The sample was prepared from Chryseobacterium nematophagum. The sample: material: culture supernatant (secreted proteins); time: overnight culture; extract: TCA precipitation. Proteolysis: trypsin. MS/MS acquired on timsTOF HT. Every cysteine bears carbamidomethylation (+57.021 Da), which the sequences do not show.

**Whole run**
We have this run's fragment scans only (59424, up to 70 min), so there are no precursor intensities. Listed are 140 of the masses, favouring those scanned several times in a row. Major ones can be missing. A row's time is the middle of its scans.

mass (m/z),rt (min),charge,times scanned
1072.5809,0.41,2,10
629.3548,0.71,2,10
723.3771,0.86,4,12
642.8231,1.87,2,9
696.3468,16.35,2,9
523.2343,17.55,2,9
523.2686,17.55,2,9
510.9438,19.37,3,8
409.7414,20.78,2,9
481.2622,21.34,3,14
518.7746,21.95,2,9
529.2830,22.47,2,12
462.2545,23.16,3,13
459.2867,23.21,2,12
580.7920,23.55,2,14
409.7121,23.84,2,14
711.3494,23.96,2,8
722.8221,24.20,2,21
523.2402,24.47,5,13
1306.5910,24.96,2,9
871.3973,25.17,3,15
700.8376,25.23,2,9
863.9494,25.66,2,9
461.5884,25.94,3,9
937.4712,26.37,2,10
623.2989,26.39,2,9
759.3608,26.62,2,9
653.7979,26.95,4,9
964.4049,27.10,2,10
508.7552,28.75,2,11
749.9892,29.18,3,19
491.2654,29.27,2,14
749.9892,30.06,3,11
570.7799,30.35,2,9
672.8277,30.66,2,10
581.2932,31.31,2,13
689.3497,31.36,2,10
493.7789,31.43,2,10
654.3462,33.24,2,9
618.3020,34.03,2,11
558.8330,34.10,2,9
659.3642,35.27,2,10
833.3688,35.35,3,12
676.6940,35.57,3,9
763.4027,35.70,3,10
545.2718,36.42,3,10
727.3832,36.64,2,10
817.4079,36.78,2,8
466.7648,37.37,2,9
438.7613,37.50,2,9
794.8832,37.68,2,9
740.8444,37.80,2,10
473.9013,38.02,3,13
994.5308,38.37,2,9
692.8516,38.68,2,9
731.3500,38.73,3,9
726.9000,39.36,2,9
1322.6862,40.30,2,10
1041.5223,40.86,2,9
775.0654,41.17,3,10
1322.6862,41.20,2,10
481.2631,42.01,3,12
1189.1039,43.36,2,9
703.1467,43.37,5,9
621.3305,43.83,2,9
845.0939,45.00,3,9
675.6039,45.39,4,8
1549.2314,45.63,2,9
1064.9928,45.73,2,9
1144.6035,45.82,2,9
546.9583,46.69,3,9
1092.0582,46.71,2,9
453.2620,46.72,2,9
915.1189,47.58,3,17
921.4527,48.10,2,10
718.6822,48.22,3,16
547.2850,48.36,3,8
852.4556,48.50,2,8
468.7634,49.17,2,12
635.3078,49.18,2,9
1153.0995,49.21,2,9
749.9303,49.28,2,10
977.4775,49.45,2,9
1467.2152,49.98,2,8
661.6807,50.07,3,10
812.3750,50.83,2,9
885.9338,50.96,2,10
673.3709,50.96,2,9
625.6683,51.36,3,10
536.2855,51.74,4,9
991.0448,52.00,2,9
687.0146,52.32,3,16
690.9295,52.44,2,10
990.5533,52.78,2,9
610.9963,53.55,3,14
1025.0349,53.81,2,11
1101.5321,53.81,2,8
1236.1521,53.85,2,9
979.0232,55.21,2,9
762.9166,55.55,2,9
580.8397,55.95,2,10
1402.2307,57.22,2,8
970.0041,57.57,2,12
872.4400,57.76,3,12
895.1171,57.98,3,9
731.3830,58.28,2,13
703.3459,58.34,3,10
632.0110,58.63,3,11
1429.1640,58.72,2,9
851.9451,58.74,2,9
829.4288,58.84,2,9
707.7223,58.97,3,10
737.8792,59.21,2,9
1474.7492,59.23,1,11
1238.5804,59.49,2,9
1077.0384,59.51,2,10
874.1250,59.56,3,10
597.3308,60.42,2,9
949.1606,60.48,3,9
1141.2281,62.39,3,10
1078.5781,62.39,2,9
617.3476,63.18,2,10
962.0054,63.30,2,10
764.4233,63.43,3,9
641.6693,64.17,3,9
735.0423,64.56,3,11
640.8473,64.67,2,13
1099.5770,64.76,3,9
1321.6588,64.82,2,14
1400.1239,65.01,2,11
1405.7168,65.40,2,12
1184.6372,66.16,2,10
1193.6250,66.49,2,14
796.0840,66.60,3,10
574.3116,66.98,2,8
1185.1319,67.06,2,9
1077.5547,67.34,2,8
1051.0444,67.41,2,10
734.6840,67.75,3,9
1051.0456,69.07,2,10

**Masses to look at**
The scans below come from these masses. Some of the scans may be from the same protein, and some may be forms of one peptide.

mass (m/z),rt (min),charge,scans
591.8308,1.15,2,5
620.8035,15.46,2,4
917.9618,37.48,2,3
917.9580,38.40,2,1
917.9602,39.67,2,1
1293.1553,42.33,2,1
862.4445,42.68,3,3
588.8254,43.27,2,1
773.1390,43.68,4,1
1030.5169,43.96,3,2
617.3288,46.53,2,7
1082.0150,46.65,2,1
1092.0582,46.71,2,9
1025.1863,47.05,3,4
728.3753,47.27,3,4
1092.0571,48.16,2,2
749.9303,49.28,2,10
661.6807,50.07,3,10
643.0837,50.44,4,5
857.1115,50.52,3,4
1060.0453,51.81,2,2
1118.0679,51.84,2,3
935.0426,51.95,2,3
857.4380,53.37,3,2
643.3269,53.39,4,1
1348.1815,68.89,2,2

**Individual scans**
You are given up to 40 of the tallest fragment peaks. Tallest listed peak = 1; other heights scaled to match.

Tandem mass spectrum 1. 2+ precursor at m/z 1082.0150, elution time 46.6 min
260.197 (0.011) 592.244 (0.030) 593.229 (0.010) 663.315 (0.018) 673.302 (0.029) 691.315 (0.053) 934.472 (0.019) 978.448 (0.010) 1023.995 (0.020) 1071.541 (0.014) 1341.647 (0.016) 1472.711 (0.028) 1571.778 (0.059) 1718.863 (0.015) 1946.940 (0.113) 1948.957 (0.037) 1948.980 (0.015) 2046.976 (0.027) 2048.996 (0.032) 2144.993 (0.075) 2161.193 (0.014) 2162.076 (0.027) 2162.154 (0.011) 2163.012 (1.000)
Ranking:
1. DTPMFVMGVNHTELTDDIK: 0.99
Marked peaks: {"260.20": "y2", "592.24": "b5", "663.32": "a6", "673.30": "b6-H2O", "691.32": "b6", "934.47": "y8", "978.45": "b9", "1071.54": "y9", "1341.65": "y12", "1472.71": "y13", "1571.78": "y14", "1718.86": "y15", "1946.94": "y17", "2163.01": "p"}

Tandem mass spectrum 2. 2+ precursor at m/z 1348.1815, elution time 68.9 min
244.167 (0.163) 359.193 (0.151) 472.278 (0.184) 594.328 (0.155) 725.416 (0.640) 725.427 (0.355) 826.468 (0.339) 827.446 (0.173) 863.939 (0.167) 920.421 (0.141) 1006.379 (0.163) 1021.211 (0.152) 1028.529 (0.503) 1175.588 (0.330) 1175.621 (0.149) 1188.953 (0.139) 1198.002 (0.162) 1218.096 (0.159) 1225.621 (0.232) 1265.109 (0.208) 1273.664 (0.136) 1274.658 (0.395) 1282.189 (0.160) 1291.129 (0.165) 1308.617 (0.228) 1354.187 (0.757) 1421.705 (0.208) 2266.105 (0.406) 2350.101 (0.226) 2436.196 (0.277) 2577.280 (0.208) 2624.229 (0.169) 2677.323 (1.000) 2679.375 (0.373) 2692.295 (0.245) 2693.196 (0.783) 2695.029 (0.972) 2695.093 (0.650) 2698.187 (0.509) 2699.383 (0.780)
Ranking:
1. IFGIYNEDDLQIVFSDTPGVLDPK: 0.90
Marked peaks: {"244.17": "y2", "359.19": "y3", "472.28": "y4", "594.33": "b5", "725.42": "y7", "826.47": "y8", "863.94": "y16-NH3++", "1028.53": "y10", "1175.59": "y11", "1218.10": "y22++", "1274.66": "y12", "1308.62": "b11", "1421.71": "b12"}

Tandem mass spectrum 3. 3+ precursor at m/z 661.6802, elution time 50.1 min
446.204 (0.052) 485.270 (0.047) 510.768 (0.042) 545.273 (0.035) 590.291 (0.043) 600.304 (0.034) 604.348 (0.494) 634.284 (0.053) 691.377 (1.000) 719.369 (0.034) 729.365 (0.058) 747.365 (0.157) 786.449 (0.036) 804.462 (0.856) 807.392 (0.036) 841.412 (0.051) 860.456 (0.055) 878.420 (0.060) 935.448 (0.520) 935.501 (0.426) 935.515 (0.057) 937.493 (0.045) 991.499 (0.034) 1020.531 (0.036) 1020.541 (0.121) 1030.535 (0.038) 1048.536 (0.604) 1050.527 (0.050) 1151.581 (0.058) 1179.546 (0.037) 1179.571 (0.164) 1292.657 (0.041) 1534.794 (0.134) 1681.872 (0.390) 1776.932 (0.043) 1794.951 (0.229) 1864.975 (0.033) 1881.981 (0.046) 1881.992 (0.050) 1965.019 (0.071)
Ranking:
1. TSIFDKDAGIMLSPNFVK: 0.99
Marked peaks: {"446.20": "int. SPNF", "590.29": "b11++", "604.35": "y5", "691.38": "y6", "786.45": "y7-H2O", "804.46": "y7", "807.39": "b7", "878.42": "b8", "935.45": "b9", "935.50": "y8", "1020.54": "a10", "1048.54": "b10", "1151.58": "a11", "1179.57": "b11", "1292.66": "b12", "1534.79": "y14", "1681.87": "y15", "1776.93": "y16-H2O", "1794.95": "y16", "1881.98": "y17"}

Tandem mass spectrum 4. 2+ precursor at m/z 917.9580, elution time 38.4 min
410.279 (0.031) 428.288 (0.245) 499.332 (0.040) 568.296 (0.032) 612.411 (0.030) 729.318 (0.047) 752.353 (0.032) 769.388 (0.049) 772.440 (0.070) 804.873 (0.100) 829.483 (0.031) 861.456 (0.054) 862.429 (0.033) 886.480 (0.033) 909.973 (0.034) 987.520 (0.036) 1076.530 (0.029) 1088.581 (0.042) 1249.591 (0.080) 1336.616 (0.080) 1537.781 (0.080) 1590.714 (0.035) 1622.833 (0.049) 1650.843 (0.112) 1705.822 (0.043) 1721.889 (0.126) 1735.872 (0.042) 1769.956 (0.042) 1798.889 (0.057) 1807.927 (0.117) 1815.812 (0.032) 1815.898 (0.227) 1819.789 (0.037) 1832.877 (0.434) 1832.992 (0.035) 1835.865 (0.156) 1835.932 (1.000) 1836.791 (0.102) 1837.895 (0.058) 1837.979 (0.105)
Ranking:
1. ILSN[Deamidated]ASCTTNCLAPLAK: 0.70
2. something else: 0.30
Marked peaks: {"410.28": "y4-H2O", "428.29": "y4", "499.33": "y5", "612.41": "y6", "729.32": "b7-H2O", "752.35": "y14-H2O++", "772.44": "y7", "804.87": "y15++", "886.48": "y8", "987.52": "y9", "1088.58": "y10", "1590.71": "y15-H2O"}

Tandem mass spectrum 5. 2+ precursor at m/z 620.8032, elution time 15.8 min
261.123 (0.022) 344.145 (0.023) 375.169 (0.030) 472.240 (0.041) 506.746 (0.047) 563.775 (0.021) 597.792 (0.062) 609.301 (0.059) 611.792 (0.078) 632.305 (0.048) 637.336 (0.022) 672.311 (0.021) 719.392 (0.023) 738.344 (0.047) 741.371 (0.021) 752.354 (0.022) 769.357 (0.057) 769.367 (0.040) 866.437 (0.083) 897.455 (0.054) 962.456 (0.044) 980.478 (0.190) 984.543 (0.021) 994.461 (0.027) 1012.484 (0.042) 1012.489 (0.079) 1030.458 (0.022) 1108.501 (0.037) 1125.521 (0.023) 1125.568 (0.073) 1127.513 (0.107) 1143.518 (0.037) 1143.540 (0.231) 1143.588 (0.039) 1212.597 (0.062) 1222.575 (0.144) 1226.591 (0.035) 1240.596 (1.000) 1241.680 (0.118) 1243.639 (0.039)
Ranking:
1. M[Oxidation]LIESFQNDK: 0.25
2. something else: 0.75
Marked peaks: {"261.12": "b2", "611.79": "p-H2O++", "738.34": "y6", "962.46": "y8-H2O", "980.48": "y8", "1240.60": "p"}

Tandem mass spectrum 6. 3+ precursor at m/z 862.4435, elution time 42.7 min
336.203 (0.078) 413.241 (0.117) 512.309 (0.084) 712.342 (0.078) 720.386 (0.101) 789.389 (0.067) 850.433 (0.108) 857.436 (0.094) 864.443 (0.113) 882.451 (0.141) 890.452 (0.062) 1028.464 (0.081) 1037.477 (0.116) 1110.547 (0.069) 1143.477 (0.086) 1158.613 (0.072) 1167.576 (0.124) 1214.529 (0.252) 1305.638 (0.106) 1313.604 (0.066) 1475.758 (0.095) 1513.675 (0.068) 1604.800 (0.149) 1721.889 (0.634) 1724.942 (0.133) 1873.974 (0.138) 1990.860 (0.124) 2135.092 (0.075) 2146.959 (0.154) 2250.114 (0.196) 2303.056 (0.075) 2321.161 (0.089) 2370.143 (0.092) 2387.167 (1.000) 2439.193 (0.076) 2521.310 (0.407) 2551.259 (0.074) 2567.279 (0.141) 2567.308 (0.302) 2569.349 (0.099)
Ranking:
1. VVHDNFGIVEGLM[Oxidation]TTVHATTATQK: 0.99
Marked peaks: {"336.20": "b3", "712.34": "b6", "720.39": "y7", "857.44": "y8", "864.44": "b8-H2O", "882.45": "b8", "1110.55": "b10", "1158.61": "y11", "1167.58": "b11", "1305.64": "y12", "1475.76": "y14", "1604.80": "y15", "1873.97": "y18", "2135.09": "y20", "2250.11": "y21", "2370.14": "y22-NH3", "2387.17": "y22", "2439.19": "b23"}
Another precursor seems to contribute: LVEAVADYDETLMEK (2+), giving b4 413.24, b5 512.31, y8 1028.46, y10 1214.53, y13 1513.68

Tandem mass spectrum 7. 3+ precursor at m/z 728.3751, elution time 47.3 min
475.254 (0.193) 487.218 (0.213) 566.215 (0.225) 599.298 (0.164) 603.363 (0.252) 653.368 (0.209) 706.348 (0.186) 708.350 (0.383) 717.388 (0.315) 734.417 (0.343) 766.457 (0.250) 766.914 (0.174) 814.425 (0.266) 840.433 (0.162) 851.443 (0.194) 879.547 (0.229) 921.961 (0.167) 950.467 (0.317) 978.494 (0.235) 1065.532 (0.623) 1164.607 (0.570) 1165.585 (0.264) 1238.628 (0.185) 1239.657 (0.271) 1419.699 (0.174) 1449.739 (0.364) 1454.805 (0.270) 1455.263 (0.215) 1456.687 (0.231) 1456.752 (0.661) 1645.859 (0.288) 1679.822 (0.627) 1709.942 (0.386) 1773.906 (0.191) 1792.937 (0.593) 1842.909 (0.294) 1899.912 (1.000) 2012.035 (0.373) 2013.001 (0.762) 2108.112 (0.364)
Ranking:
1. GILGYTEDAVVSQDFIGDKR: 0.90
Marked peaks: {"475.25": "y4", "921.96": "y16++", "950.47": "y17++", "978.49": "y8", "1065.53": "y9", "1164.61": "y10", "1449.74": "y13", "1679.82": "y15", "1842.91": "y16", "1899.91": "y17", "2013.00": "y18"}

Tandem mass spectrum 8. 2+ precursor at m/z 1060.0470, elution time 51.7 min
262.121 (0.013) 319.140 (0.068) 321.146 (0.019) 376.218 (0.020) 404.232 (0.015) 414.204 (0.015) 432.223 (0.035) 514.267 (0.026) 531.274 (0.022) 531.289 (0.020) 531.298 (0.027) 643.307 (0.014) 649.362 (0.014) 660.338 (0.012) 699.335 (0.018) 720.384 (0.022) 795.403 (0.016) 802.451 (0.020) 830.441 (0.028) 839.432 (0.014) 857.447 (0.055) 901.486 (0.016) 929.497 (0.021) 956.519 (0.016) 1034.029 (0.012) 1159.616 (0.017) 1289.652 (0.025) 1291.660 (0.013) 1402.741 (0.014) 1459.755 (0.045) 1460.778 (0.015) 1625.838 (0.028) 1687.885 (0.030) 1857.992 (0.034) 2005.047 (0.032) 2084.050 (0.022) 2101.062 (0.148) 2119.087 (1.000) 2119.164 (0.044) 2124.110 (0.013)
Ranking:
1. NFGIVEGLMTTVHATTATQK: 0.99
Marked peaks: {"262.12": "b2", "319.14": "b3", "376.22": "y3", "404.23": "a4", "432.22": "b4", "514.27": "b5-NH3", "531.27": "y5-NH3", "531.29": "b5", "643.31": "b6-NH3", "649.36": "y6", "660.34": "b6", "699.34": "b7-H2O", "720.38": "y7", "802.45": "a8", "830.44": "b8", "839.43": "y8-H2O", "857.45": "y8", "929.50": "y18++", "956.52": "y9", "1289.65": "y12", "1402.74": "y13", "1459.76": "y14", "1687.89": "y16", "1857.99": "y18", "2005.05": "y19", "2119.09": "p"}

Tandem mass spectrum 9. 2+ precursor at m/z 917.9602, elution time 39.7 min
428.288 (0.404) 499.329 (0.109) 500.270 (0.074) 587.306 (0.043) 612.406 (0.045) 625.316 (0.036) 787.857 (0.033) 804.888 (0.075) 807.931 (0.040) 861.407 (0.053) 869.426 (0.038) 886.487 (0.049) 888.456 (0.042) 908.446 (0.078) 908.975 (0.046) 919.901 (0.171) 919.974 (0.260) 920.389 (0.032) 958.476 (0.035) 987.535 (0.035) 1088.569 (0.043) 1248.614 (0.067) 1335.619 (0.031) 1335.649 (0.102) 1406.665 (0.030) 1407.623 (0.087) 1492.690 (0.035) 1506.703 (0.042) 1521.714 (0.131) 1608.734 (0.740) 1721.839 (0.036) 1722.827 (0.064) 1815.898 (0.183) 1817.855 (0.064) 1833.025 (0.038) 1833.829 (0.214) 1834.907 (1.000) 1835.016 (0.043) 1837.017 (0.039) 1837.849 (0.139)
Ranking:
1. ILSN[Deamidated]ASCTTNCLAPLAK: 0.99
Marked peaks: {"428.29": "y4", "499.33": "y5", "500.27": "b5", "587.31": "b6", "612.41": "y6", "861.41": "y16++", "886.49": "y8", "987.54": "y9", "1088.57": "y10", "1248.61": "y11", "1335.65": "y12", "1406.67": "y13", "1407.62": "b13", "1521.71": "y14", "1608.73": "y15", "1721.84": "y16", "1834.91": "p"}

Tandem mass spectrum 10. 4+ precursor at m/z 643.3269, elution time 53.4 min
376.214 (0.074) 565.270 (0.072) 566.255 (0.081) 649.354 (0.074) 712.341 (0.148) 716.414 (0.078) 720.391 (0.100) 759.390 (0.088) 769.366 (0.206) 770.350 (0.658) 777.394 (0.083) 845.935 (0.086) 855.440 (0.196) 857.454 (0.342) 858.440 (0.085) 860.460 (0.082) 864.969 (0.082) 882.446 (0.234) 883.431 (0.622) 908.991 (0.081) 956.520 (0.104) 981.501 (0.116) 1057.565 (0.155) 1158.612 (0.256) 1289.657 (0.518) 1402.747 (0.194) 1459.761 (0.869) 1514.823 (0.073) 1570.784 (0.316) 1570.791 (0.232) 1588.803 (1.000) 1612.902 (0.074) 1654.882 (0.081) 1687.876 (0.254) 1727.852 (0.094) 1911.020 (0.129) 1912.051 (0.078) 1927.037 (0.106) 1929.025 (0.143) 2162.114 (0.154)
Ranking:
1. VVHDNFGIVEGLMTTVHATTATQK with an M+1 precursor: 0.35
2. VVHDN[Deamidated]FGIVEGLMTTVHATTATQK: 0.35
3. something else: 0.30
Deamidation and a 13C precursor both add about 1 Da.
Marked peaks, assuming the first: {"376.21": "y3", "565.27": "b5", "649.35": "y6", "712.34": "b6", "720.39": "y7", "769.37": "b7", "857.45": "y8", "882.45": "b8", "956.52": "y9", "1057.57": "y10", "1158.61": "y11", "1289.66": "y12", "1402.75": "y13", "1459.76": "y14", "1570.79": "y15-H2O", "1588.80": "y15", "1687.88": "y16"}

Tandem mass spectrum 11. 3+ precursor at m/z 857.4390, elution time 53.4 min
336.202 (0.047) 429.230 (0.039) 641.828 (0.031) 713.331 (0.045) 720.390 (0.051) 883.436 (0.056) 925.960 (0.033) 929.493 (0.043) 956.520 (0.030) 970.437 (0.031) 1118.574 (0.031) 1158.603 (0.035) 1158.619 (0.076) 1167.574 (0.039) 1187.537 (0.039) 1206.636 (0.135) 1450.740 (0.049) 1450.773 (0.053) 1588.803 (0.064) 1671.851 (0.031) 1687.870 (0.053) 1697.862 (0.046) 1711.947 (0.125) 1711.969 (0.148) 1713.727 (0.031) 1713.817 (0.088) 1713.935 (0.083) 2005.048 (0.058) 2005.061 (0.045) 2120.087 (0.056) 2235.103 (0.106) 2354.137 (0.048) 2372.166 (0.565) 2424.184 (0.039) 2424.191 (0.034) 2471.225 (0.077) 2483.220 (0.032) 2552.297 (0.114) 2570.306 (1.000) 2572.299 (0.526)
Relative to scan 6, the neutral mass is about 15.01 Da lighter. Recurring here: scan 6's b3, y7 and y11. Moved by the same mass: that scan's b23 to 2424.18, y20 to 2120.09, y21 to 2235.10, y22 to 2372.17.
Ranking:
1. VVHDN[Deamidated]FGIVEGLMTTVHATTATQK: 0.95
Marked peaks: {"336.20": "b3", "429.23": "y8++", "713.33": "b6", "720.39": "y7", "883.44": "b8", "925.96": "b17++", "929.49": "y18++", "956.52": "y9", "1158.62": "y11", "1588.80": "y15", "1687.87": "y16", "2005.05": "y19", "2120.09": "y20", "2235.10": "y21", "2354.14": "y22-H2O", "2372.17": "y22", "2424.18": "b23", "2471.23": "y23", "2570.31": "p"}

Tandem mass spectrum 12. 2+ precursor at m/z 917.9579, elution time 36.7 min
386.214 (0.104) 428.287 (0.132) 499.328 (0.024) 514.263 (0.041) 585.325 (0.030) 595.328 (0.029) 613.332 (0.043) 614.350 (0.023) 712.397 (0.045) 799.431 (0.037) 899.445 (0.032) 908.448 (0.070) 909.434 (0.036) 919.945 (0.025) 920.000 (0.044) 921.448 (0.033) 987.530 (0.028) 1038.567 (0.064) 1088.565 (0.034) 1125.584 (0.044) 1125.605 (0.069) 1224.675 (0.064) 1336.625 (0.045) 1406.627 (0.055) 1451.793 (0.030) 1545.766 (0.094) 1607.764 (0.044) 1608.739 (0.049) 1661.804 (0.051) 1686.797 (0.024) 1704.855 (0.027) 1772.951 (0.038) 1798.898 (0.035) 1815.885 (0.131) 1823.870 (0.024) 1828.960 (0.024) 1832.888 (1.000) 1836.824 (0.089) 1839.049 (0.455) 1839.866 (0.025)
Ranking:
1. ILSN[Deamidated]ASCTTNCLAPLAK: 0.45
2. ILSNASCTTN[Deamidated]CLAPLAK: 0.05
3. something else: 0.50
The fragments leave the site open.
Marked peaks, assuming the first: {"428.29": "y4", "499.33": "y5", "987.53": "y9", "1608.74": "y15"}

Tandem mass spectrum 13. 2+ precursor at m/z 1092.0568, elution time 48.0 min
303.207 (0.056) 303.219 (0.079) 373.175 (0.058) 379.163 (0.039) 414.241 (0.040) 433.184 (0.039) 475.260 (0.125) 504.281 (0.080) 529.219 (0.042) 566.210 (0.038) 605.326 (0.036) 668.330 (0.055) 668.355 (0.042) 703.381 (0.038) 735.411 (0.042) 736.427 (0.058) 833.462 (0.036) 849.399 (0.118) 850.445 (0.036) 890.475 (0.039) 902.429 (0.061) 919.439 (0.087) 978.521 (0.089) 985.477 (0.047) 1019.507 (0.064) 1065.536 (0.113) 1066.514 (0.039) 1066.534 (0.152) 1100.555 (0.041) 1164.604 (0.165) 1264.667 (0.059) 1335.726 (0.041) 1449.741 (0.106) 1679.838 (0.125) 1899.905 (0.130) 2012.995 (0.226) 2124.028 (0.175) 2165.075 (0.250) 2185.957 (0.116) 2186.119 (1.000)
Same neutral mass as scan 7, at another charge. The peaks in common include that scan's y4, y9, y10, y13, y15, y17 and y18.
Ranking:
1. GILGYTEDAVVSQDFIGDKR: 0.99
Marked peaks: {"303.22": "y2", "475.26": "y4", "504.28": "b5", "605.33": "b6", "735.41": "y6", "849.40": "b8", "850.45": "y7", "902.43": "b9-H2O", "1019.51": "b10", "1065.54": "y9", "1100.56": "b11-H2O", "1164.60": "y10", "1449.74": "y13", "1679.84": "y15", "1899.91": "y17", "2013.00": "y18"}

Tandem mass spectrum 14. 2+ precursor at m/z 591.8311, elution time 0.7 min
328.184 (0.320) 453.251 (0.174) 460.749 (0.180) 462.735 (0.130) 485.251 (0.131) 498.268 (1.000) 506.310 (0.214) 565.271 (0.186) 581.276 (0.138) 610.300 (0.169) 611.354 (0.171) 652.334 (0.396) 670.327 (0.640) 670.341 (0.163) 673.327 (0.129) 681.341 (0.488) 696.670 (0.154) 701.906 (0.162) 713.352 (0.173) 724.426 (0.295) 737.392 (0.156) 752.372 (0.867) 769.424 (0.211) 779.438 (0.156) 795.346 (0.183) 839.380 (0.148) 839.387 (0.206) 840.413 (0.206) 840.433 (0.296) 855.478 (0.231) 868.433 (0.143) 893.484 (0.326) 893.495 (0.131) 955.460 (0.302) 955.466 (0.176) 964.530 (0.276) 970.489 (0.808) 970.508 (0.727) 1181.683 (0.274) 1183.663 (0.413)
Ranking:
1. LVDMLIHAASL: 0.99
Marked peaks: {"328.18": "b3", "498.27": "y5", "611.35": "y6", "724.43": "y7", "855.48": "y8", "893.50": "b8", "964.53": "b9", "970.51": "y9"}

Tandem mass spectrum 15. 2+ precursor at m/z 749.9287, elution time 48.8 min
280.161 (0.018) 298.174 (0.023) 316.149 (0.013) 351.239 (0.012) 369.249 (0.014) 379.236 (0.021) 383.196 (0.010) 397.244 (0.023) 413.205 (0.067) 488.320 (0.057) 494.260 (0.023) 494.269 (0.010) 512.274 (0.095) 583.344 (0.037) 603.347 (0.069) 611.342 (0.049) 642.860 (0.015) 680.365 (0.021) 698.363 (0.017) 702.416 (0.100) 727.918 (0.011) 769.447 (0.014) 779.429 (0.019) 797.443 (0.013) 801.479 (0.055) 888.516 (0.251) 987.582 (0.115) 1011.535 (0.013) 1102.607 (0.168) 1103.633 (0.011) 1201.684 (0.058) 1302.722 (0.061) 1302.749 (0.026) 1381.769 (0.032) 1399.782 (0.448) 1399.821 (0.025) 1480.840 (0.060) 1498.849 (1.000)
Ranking:
1. VPTVDVSVVDLTVR: 0.99
Marked peaks: {"280.16": "b3-H2O", "298.17": "b3", "316.15": "int. TVD", "369.25": "a4", "379.24": "b4-H2O", "397.24": "b4", "413.21": "int. PTVD", "488.32": "y4", "494.26": "b5-H2O", "512.27": "b5", "583.34": "a6", "603.35": "y5", "611.34": "b6", "642.86": "y12-H2O++", "680.37": "b7-H2O", "698.36": "b7", "702.42": "y6", "769.45": "a8", "779.43": "b8-H2O", "797.44": "b8", "801.48": "y7", "888.52": "y8", "987.58": "y9", "1011.54": "b10", "1102.61": "y10", "1201.68": "y11", "1302.72": "y12", "1381.77": "y13-H2O", "1399.78": "y13", "1498.85": "p"}

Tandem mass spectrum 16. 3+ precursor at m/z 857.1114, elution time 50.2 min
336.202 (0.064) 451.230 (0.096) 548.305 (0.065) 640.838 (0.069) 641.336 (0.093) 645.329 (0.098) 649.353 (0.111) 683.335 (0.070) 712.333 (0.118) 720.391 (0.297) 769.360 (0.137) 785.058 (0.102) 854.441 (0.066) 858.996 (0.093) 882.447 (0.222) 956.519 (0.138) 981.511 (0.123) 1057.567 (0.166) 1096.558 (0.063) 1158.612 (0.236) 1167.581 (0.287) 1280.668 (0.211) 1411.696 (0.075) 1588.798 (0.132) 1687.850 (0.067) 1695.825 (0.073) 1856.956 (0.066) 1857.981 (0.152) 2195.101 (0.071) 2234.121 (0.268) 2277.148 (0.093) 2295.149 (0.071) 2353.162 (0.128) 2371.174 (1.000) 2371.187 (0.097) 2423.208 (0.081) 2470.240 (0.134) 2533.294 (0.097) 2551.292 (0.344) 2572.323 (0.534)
Relative to scan 11, this peptide measures about 0.98 Da lighter. The peaks in common include that scan's b3, y7, y9, y11, y15 and y16. Shifted by that mass: that scan's b6 to 712.33, b8 to 882.45, b23 to 2423.21, y21 to 2234.12, y22 to 2371.17.
Ranking:
1. VVHDNFGIVEGLMTTVHATTATQK: 0.99
Marked peaks: {"336.20": "b3", "451.23": "b4", "548.31": "y5", "640.84": "b12++", "641.34": "b12++ 13C", "645.33": "y12++", "649.35": "y6", "712.33": "b6", "720.39": "y7", "769.36": "b7", "882.45": "b8", "956.52": "y9", "981.51": "b9", "1057.57": "y10", "1158.61": "y11", "1167.58": "b11", "1280.67": "b12", "1411.70": "b13", "1588.80": "y15", "1687.85": "y16", "1695.83": "b16-NH3", "1857.98": "y18", "2234.12": "y21", "2277.15": "b22-H2O", "2295.15": "b22", "2353.16": "y22-H2O", "2371.17": "y22", "2423.21": "b23", "2470.24": "y23"}

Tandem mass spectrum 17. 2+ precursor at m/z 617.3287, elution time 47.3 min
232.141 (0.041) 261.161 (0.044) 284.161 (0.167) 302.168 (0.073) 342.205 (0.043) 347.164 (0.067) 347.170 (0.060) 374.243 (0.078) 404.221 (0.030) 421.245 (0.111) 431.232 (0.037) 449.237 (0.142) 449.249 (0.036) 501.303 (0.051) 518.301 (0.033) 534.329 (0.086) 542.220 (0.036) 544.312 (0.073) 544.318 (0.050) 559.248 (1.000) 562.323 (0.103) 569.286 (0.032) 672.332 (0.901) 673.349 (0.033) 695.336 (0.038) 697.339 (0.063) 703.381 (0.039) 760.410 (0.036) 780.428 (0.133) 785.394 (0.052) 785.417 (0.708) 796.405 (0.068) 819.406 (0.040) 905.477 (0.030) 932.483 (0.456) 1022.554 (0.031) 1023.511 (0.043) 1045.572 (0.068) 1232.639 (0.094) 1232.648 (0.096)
Ranking:
1. STLLNQLMGEK: 0.55
2. something else: 0.45
Marked peaks: {"284.16": "b3-H2O", "302.17": "b3", "819.41": "y7", "932.48": "y8", "1045.57": "y9"}

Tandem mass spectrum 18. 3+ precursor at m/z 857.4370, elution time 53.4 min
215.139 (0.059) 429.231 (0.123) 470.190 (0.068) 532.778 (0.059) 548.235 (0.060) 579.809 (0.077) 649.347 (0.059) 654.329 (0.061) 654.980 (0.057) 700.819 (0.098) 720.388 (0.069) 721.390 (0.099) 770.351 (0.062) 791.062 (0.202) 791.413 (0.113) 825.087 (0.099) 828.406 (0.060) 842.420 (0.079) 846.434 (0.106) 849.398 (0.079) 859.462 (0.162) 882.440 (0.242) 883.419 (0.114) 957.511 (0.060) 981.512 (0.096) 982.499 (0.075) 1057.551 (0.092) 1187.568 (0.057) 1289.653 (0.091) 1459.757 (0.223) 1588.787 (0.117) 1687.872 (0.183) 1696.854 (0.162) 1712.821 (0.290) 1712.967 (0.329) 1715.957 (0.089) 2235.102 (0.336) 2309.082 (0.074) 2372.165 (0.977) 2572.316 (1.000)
Same precursor as scan 11 and at about the same time. Recurring here: that scan's b8, y7, y8++, y15, y16, y21 and y22.
Ranking:
1. VVHDN[Deamidated]FGIVEGLMTTVHATTATQK: 0.85
2. something else: 0.15
Marked peaks: {"429.23": "y8++", "579.81": "y11++", "649.35": "y6", "720.39": "y7", "721.39": "y14-H2O++", "770.35": "b7", "883.42": "b8", "982.50": "b9", "1057.55": "y10", "1289.65": "y12", "1459.76": "y14", "1588.79": "y15", "1687.87": "y16", "1696.85": "b16-NH3", "2235.10": "y21", "2372.17": "y22"}

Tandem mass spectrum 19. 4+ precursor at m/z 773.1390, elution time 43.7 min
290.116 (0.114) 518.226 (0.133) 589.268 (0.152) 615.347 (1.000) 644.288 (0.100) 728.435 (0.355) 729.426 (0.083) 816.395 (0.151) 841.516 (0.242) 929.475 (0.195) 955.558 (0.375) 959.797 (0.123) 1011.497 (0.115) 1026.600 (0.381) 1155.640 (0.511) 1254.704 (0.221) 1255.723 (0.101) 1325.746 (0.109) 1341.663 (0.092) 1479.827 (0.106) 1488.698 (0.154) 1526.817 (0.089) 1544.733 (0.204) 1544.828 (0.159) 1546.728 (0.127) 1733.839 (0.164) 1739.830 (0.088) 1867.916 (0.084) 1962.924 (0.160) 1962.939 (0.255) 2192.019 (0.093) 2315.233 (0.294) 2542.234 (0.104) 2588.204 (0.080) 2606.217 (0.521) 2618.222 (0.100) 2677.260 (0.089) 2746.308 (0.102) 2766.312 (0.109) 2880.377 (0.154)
Ranking:
1. VILSAPSKDDTPMFVM[Oxidation]GVNHTELTDDIK: 0.55
2. something else: 0.45
Marked peaks: {"816.40": "y7-NH3", "959.80": "y26+++", "1341.66": "y12", "1488.70": "y13", "1962.92": "y17", "2588.20": "y23-H2O", "2606.22": "y23", "2677.26": "y24", "2746.31": "y25-H2O"}

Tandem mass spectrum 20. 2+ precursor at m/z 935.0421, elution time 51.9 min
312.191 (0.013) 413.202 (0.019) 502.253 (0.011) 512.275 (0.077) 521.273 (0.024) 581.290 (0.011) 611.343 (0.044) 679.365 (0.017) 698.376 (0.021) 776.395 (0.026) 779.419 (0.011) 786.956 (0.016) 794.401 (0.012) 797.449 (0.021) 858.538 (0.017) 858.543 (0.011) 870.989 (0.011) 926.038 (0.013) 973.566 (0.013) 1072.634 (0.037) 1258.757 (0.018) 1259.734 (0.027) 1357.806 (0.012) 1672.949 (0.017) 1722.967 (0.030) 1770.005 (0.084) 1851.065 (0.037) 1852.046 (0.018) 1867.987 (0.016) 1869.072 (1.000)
Relative to scan 15, the neutral mass is about 370.23 Da heavier. Shared peaks include scan 15's b5, b6, b7 and b8. Shifted by that mass: scan 15's y4 to 858.54 (y7 here), y5 to 973.57 (y8 here), y6 to 1072.63 (y9 here), y8 to 1258.76 (y11 here), y9 to 1357.81 (y12 here).
Ranking:
1. VPTVDVSVVDLTVRLEK: 0.99
Marked peaks: {"413.20": "int. PTVD", "512.28": "b5", "611.34": "b6", "698.38": "b7", "779.42": "b8-H2O", "797.45": "b8", "858.54": "y7", "926.04": "p-H2O++", "973.57": "y8", "1072.63": "y9", "1258.76": "y11", "1357.81": "y12", "1672.95": "y15", "1722.97": "b16", "1770.01": "y16", "1869.07": "p"}

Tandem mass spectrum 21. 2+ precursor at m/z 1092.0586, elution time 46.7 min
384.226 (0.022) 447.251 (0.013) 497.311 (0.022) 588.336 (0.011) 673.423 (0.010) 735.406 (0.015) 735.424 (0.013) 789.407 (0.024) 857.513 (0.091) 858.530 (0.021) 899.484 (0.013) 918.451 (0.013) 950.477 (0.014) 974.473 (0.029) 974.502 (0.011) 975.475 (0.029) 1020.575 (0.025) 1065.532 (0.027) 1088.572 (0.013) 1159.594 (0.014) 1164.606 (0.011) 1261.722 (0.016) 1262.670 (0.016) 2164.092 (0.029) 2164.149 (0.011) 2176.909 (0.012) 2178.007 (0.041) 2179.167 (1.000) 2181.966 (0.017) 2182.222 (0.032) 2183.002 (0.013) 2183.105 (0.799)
Same precursor as scan 13. The peaks in common include scan 13's y6, y9 and y10.
Ranking:
1. GILGYTEDAVVSQDFIGDKR: 0.60
2. something else: 0.40
Marked peaks: {"588.34": "y5", "735.41": "y6", "1065.53": "y9", "1164.61": "y10", "2183.11": "p"}

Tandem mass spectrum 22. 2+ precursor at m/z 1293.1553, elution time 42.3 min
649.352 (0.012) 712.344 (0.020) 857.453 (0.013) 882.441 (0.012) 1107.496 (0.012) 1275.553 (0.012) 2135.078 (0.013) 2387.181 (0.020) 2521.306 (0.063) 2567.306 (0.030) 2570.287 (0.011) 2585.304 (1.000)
The same neutral mass as scan 6, at another charge and at about the same time. The peaks in common include that scan's b6, b8, y8, y20 and y22.
Ranking:
1. VVHDNFGIVEGLM[Oxidation]TTVHATTATQK: 0.90
Marked peaks: {"649.35": "y6", "712.34": "b6", "857.45": "y8", "882.44": "b8", "2135.08": "y20", "2387.18": "y22", "2585.30": "p"}

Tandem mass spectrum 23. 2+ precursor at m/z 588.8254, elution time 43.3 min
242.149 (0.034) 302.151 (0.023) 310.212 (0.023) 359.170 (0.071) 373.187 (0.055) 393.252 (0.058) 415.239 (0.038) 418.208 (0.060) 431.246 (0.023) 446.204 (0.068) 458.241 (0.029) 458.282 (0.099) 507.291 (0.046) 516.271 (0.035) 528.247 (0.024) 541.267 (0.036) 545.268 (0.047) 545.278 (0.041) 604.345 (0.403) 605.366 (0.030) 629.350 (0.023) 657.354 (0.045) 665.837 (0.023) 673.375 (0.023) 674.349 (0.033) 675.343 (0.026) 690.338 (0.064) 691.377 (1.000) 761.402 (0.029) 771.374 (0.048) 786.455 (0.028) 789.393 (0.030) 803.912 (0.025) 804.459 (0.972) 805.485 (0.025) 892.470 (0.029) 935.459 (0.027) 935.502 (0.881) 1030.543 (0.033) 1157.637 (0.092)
Against scan 3, this peptide measures about 806.38 Da lighter. Recurring here: scan 3's y5, y6, y7 and y8. Moved by the same mass: that scan's b10 to 242.15 (b3 here), b11 to 373.19 (b4 here).
Ranking:
1. AGIMLSPNFVK: 0.99
Marked peaks: {"242.15": "b3", "302.15": "int. GIM", "359.17": "int. PNF", "373.19": "b4", "393.25": "y3", "415.24": "int. GIML", "446.20": "int. SPNF", "458.24": "int. PNFV", "507.29": "y4", "604.35": "y5", "673.38": "y6-H2O", "674.35": "y6-NH3", "691.38": "y6", "786.46": "y7-H2O", "804.46": "y7", "935.50": "y8", "1030.54": "b10"}

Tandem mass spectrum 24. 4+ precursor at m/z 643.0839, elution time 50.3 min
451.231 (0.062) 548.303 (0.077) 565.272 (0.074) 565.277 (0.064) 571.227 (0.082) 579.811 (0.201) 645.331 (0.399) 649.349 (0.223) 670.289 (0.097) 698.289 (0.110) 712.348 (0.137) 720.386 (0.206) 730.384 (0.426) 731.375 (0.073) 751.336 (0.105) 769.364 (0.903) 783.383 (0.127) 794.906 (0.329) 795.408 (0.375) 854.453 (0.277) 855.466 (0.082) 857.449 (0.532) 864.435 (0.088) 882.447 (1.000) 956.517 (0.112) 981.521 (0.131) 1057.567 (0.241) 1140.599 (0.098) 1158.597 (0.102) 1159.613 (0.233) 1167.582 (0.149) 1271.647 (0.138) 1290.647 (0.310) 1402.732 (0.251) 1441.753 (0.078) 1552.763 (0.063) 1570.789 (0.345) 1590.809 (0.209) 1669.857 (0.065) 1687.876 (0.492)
The same neutral mass as scan 16, at another charge and at about the same time. The peaks in common include that scan's b11, y5, y6, y7, y9, y10, y12++ and y16.
Ranking:
1. VVHDNFGIVEGLMTTVHATTATQK: 0.99
Marked peaks: {"451.23": "b4", "548.30": "y5", "565.27": "b5", "579.81": "y11++", "645.33": "y12++", "649.35": "y6", "712.35": "b6", "720.39": "y7", "730.38": "y14++", "769.36": "b7", "794.91": "y15++", "795.41": "y15++ 13C", "854.45": "a8", "857.45": "y8", "864.44": "b8-H2O", "882.45": "b8", "956.52": "y9", "981.52": "b9", "1057.57": "y10", "1140.60": "y11-H2O", "1167.58": "b11", "1271.65": "y12-H2O", "1402.73": "y13", "1441.75": "y14-H2O", "1570.79": "y15-H2O", "1669.86": "y16-H2O", "1687.88": "y16"}

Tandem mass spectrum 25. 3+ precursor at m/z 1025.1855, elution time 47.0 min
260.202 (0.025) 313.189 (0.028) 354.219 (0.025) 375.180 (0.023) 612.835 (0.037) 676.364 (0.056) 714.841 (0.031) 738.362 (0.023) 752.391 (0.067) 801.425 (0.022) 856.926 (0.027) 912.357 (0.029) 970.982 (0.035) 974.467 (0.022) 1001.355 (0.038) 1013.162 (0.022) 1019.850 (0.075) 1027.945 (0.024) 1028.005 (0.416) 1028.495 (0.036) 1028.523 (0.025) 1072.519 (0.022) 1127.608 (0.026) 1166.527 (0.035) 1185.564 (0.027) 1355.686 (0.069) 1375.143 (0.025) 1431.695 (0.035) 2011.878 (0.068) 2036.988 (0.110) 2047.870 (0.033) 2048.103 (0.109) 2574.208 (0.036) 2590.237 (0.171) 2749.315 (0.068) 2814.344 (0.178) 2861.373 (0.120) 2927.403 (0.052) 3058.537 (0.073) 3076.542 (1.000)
Ranking:
1. VILSAPSKDDTPMFVMGVNHTELTDDIK: 0.90
Marked peaks: {"313.19": "int. PSK", "612.84": "b12++", "801.43": "b15++", "1127.61": "b11", "1185.56": "y10", "1355.69": "b13", "2590.24": "y23", "2814.34": "b26", "2861.37": "y26", "2927.40": "b27"}

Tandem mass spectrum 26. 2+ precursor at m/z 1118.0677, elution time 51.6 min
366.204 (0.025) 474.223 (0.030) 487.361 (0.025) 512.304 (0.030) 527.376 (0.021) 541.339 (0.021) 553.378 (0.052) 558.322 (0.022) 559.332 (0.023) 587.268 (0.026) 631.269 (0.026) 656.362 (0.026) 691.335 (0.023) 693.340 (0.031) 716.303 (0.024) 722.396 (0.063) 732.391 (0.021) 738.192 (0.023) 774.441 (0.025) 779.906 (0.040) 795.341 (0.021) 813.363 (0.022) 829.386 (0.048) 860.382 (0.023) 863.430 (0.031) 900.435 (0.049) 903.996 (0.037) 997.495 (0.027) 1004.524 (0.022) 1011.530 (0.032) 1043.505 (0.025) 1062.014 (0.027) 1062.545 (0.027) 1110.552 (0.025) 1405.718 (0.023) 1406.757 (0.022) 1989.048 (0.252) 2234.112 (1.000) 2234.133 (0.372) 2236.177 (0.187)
Ranking:
1. NMPMIELAIADNSIYPEKGK with an M+1 precursor: 0.85
2. something else: 0.15
Marked peaks: {"558.32": "y5", "587.27": "b5", "716.30": "b6", "829.39": "b7", "900.44": "b8", "1405.72": "y13", "1989.05": "y18", "2234.11": "p"}

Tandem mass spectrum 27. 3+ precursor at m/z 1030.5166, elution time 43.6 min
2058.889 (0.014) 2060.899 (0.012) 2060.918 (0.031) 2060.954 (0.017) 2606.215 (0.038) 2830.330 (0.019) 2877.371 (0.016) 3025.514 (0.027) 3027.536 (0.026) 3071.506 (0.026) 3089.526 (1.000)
Ranking:
1. VILSAPSKDDTPMFVM[Oxidation]GVNHTELTDDIK: 0.30
2. VILSAPSKDDTPM[Oxidation]FVMGVNHTELTDDIK: 0.30
3. something else: 0.40
The fragments leave the site open.
Marked peaks, assuming the first: {"2606.22": "y23", "2830.33": "b26", "2877.37": "y26", "3089.53": "p"}

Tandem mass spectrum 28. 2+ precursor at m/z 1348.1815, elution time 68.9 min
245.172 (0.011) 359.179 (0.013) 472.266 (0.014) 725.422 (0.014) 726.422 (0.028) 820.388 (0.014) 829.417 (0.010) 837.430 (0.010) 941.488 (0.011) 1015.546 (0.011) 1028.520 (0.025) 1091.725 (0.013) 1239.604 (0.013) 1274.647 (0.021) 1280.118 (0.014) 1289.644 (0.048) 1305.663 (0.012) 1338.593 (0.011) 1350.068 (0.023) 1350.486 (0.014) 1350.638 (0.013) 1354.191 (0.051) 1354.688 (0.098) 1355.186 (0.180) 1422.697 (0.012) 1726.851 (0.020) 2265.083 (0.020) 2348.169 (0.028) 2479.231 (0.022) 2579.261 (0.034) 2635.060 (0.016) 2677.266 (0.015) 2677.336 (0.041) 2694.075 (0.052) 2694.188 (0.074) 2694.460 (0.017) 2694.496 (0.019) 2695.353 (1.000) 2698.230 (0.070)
Same precursor as scan 2 and at about the same time. Shared peaks include that scan's y4, y7, y10 and y12.
Ranking:
1. IFGIYNEDDLQIVFSDTPGVLDPK: 0.90
Marked peaks: {"472.27": "y4", "725.42": "y7", "820.39": "b7-NH3", "837.43": "b7", "941.49": "y9", "1028.52": "y10", "1274.65": "y12", "1726.85": "y16-NH3", "2265.08": "y20", "2695.35": "p"}

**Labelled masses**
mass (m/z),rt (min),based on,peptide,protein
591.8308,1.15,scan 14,LVDMLIHAASL,gap
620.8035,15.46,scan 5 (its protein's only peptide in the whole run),M[Oxidation]LIESFQNDK (only a guess),"RNA methyltransferase (A0A3M7LED0), if the peptide is right (rests on one peptide)"
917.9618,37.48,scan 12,ILSN[Deamidated]ASCTTNCLAPLAK (only a guess),"gap, if the peptide is right"
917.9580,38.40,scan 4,ILSN[Deamidated]ASCTTNCLAPLAK (uncertain),"gap, if the peptide is right"
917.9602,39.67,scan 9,ILSN[Deamidated]ASCTTNCLAPLAK,gap
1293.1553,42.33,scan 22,VVHDNFGIVEGLM[Oxidation]TTVHATTATQK,gap
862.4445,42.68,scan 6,VVHDNFGIVEGLM[Oxidation]TTVHATTATQK,gap
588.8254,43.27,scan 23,AGIMLSPNFVK,gap
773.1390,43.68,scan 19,VILSAPSKDDTPMFVM[Oxidation]GVNHTELTDDIK (uncertain),"gap, if the peptide is right"
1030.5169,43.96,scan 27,VILSAPSKDDTPMFVM[Oxidation]GVNHTELTDDIK (only a guess),"gap, if the peptide is right"
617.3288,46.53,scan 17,STLLNQLMGEK (uncertain),"era, if the peptide is right"
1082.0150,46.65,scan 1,DTPMFVMGVNHTELTDDIK,gap
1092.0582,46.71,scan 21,GILGYTEDAVVSQDFIGDKR (uncertain),"gap, if the peptide is right"
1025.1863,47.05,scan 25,VILSAPSKDDTPMFVMGVNHTELTDDIK,gap
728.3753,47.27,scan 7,GILGYTEDAVVSQDFIGDKR,gap
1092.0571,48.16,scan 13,GILGYTEDAVVSQDFIGDKR,gap
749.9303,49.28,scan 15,VPTVDVSVVDLTVR,gap
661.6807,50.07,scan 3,TSIFDKDAGIMLSPNFVK,gap
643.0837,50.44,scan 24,VVHDNFGIVEGLMTTVHATTATQK,gap
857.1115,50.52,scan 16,VVHDNFGIVEGLMTTVHATTATQK,gap
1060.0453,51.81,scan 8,NFGIVEGLMTTVHATTATQK,gap
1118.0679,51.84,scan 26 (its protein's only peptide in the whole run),NMPMIELAIADNSIYPEKGK with an M+1 precursor,Efflux RND transporter periplasmic adaptor subunit (A0A3M7TJA5) (rests on one peptide)
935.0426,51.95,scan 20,VPTVDVSVVDLTVRLEK,gap
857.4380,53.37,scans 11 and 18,VVHDN[Deamidated]FGIVEGLMTTVHATTATQK,gap
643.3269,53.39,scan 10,VVHDNFGIVEGLMTTVHATTATQK with an M+1 precursor (only a guess),"gap, if the peptide is right"
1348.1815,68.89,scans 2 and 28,IFGIYNEDDLQIVFSDTPGVLDPK,era

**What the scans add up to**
- Scans 1, 3, 6, 7, 8, 9, 11, 13, 14, 15, 16, 18, 20, 22, 23, 24 and 25: 11 peptides of Glyceraldehyde-3-phosphate dehydrogenase (gap, A0A3M7L5I1). These scans cover residues 118-186, 235-251, 272-309 and 324-334 of its 334 residues. Scans 4, 10, 12, 19, 21 and 27 may belong here too.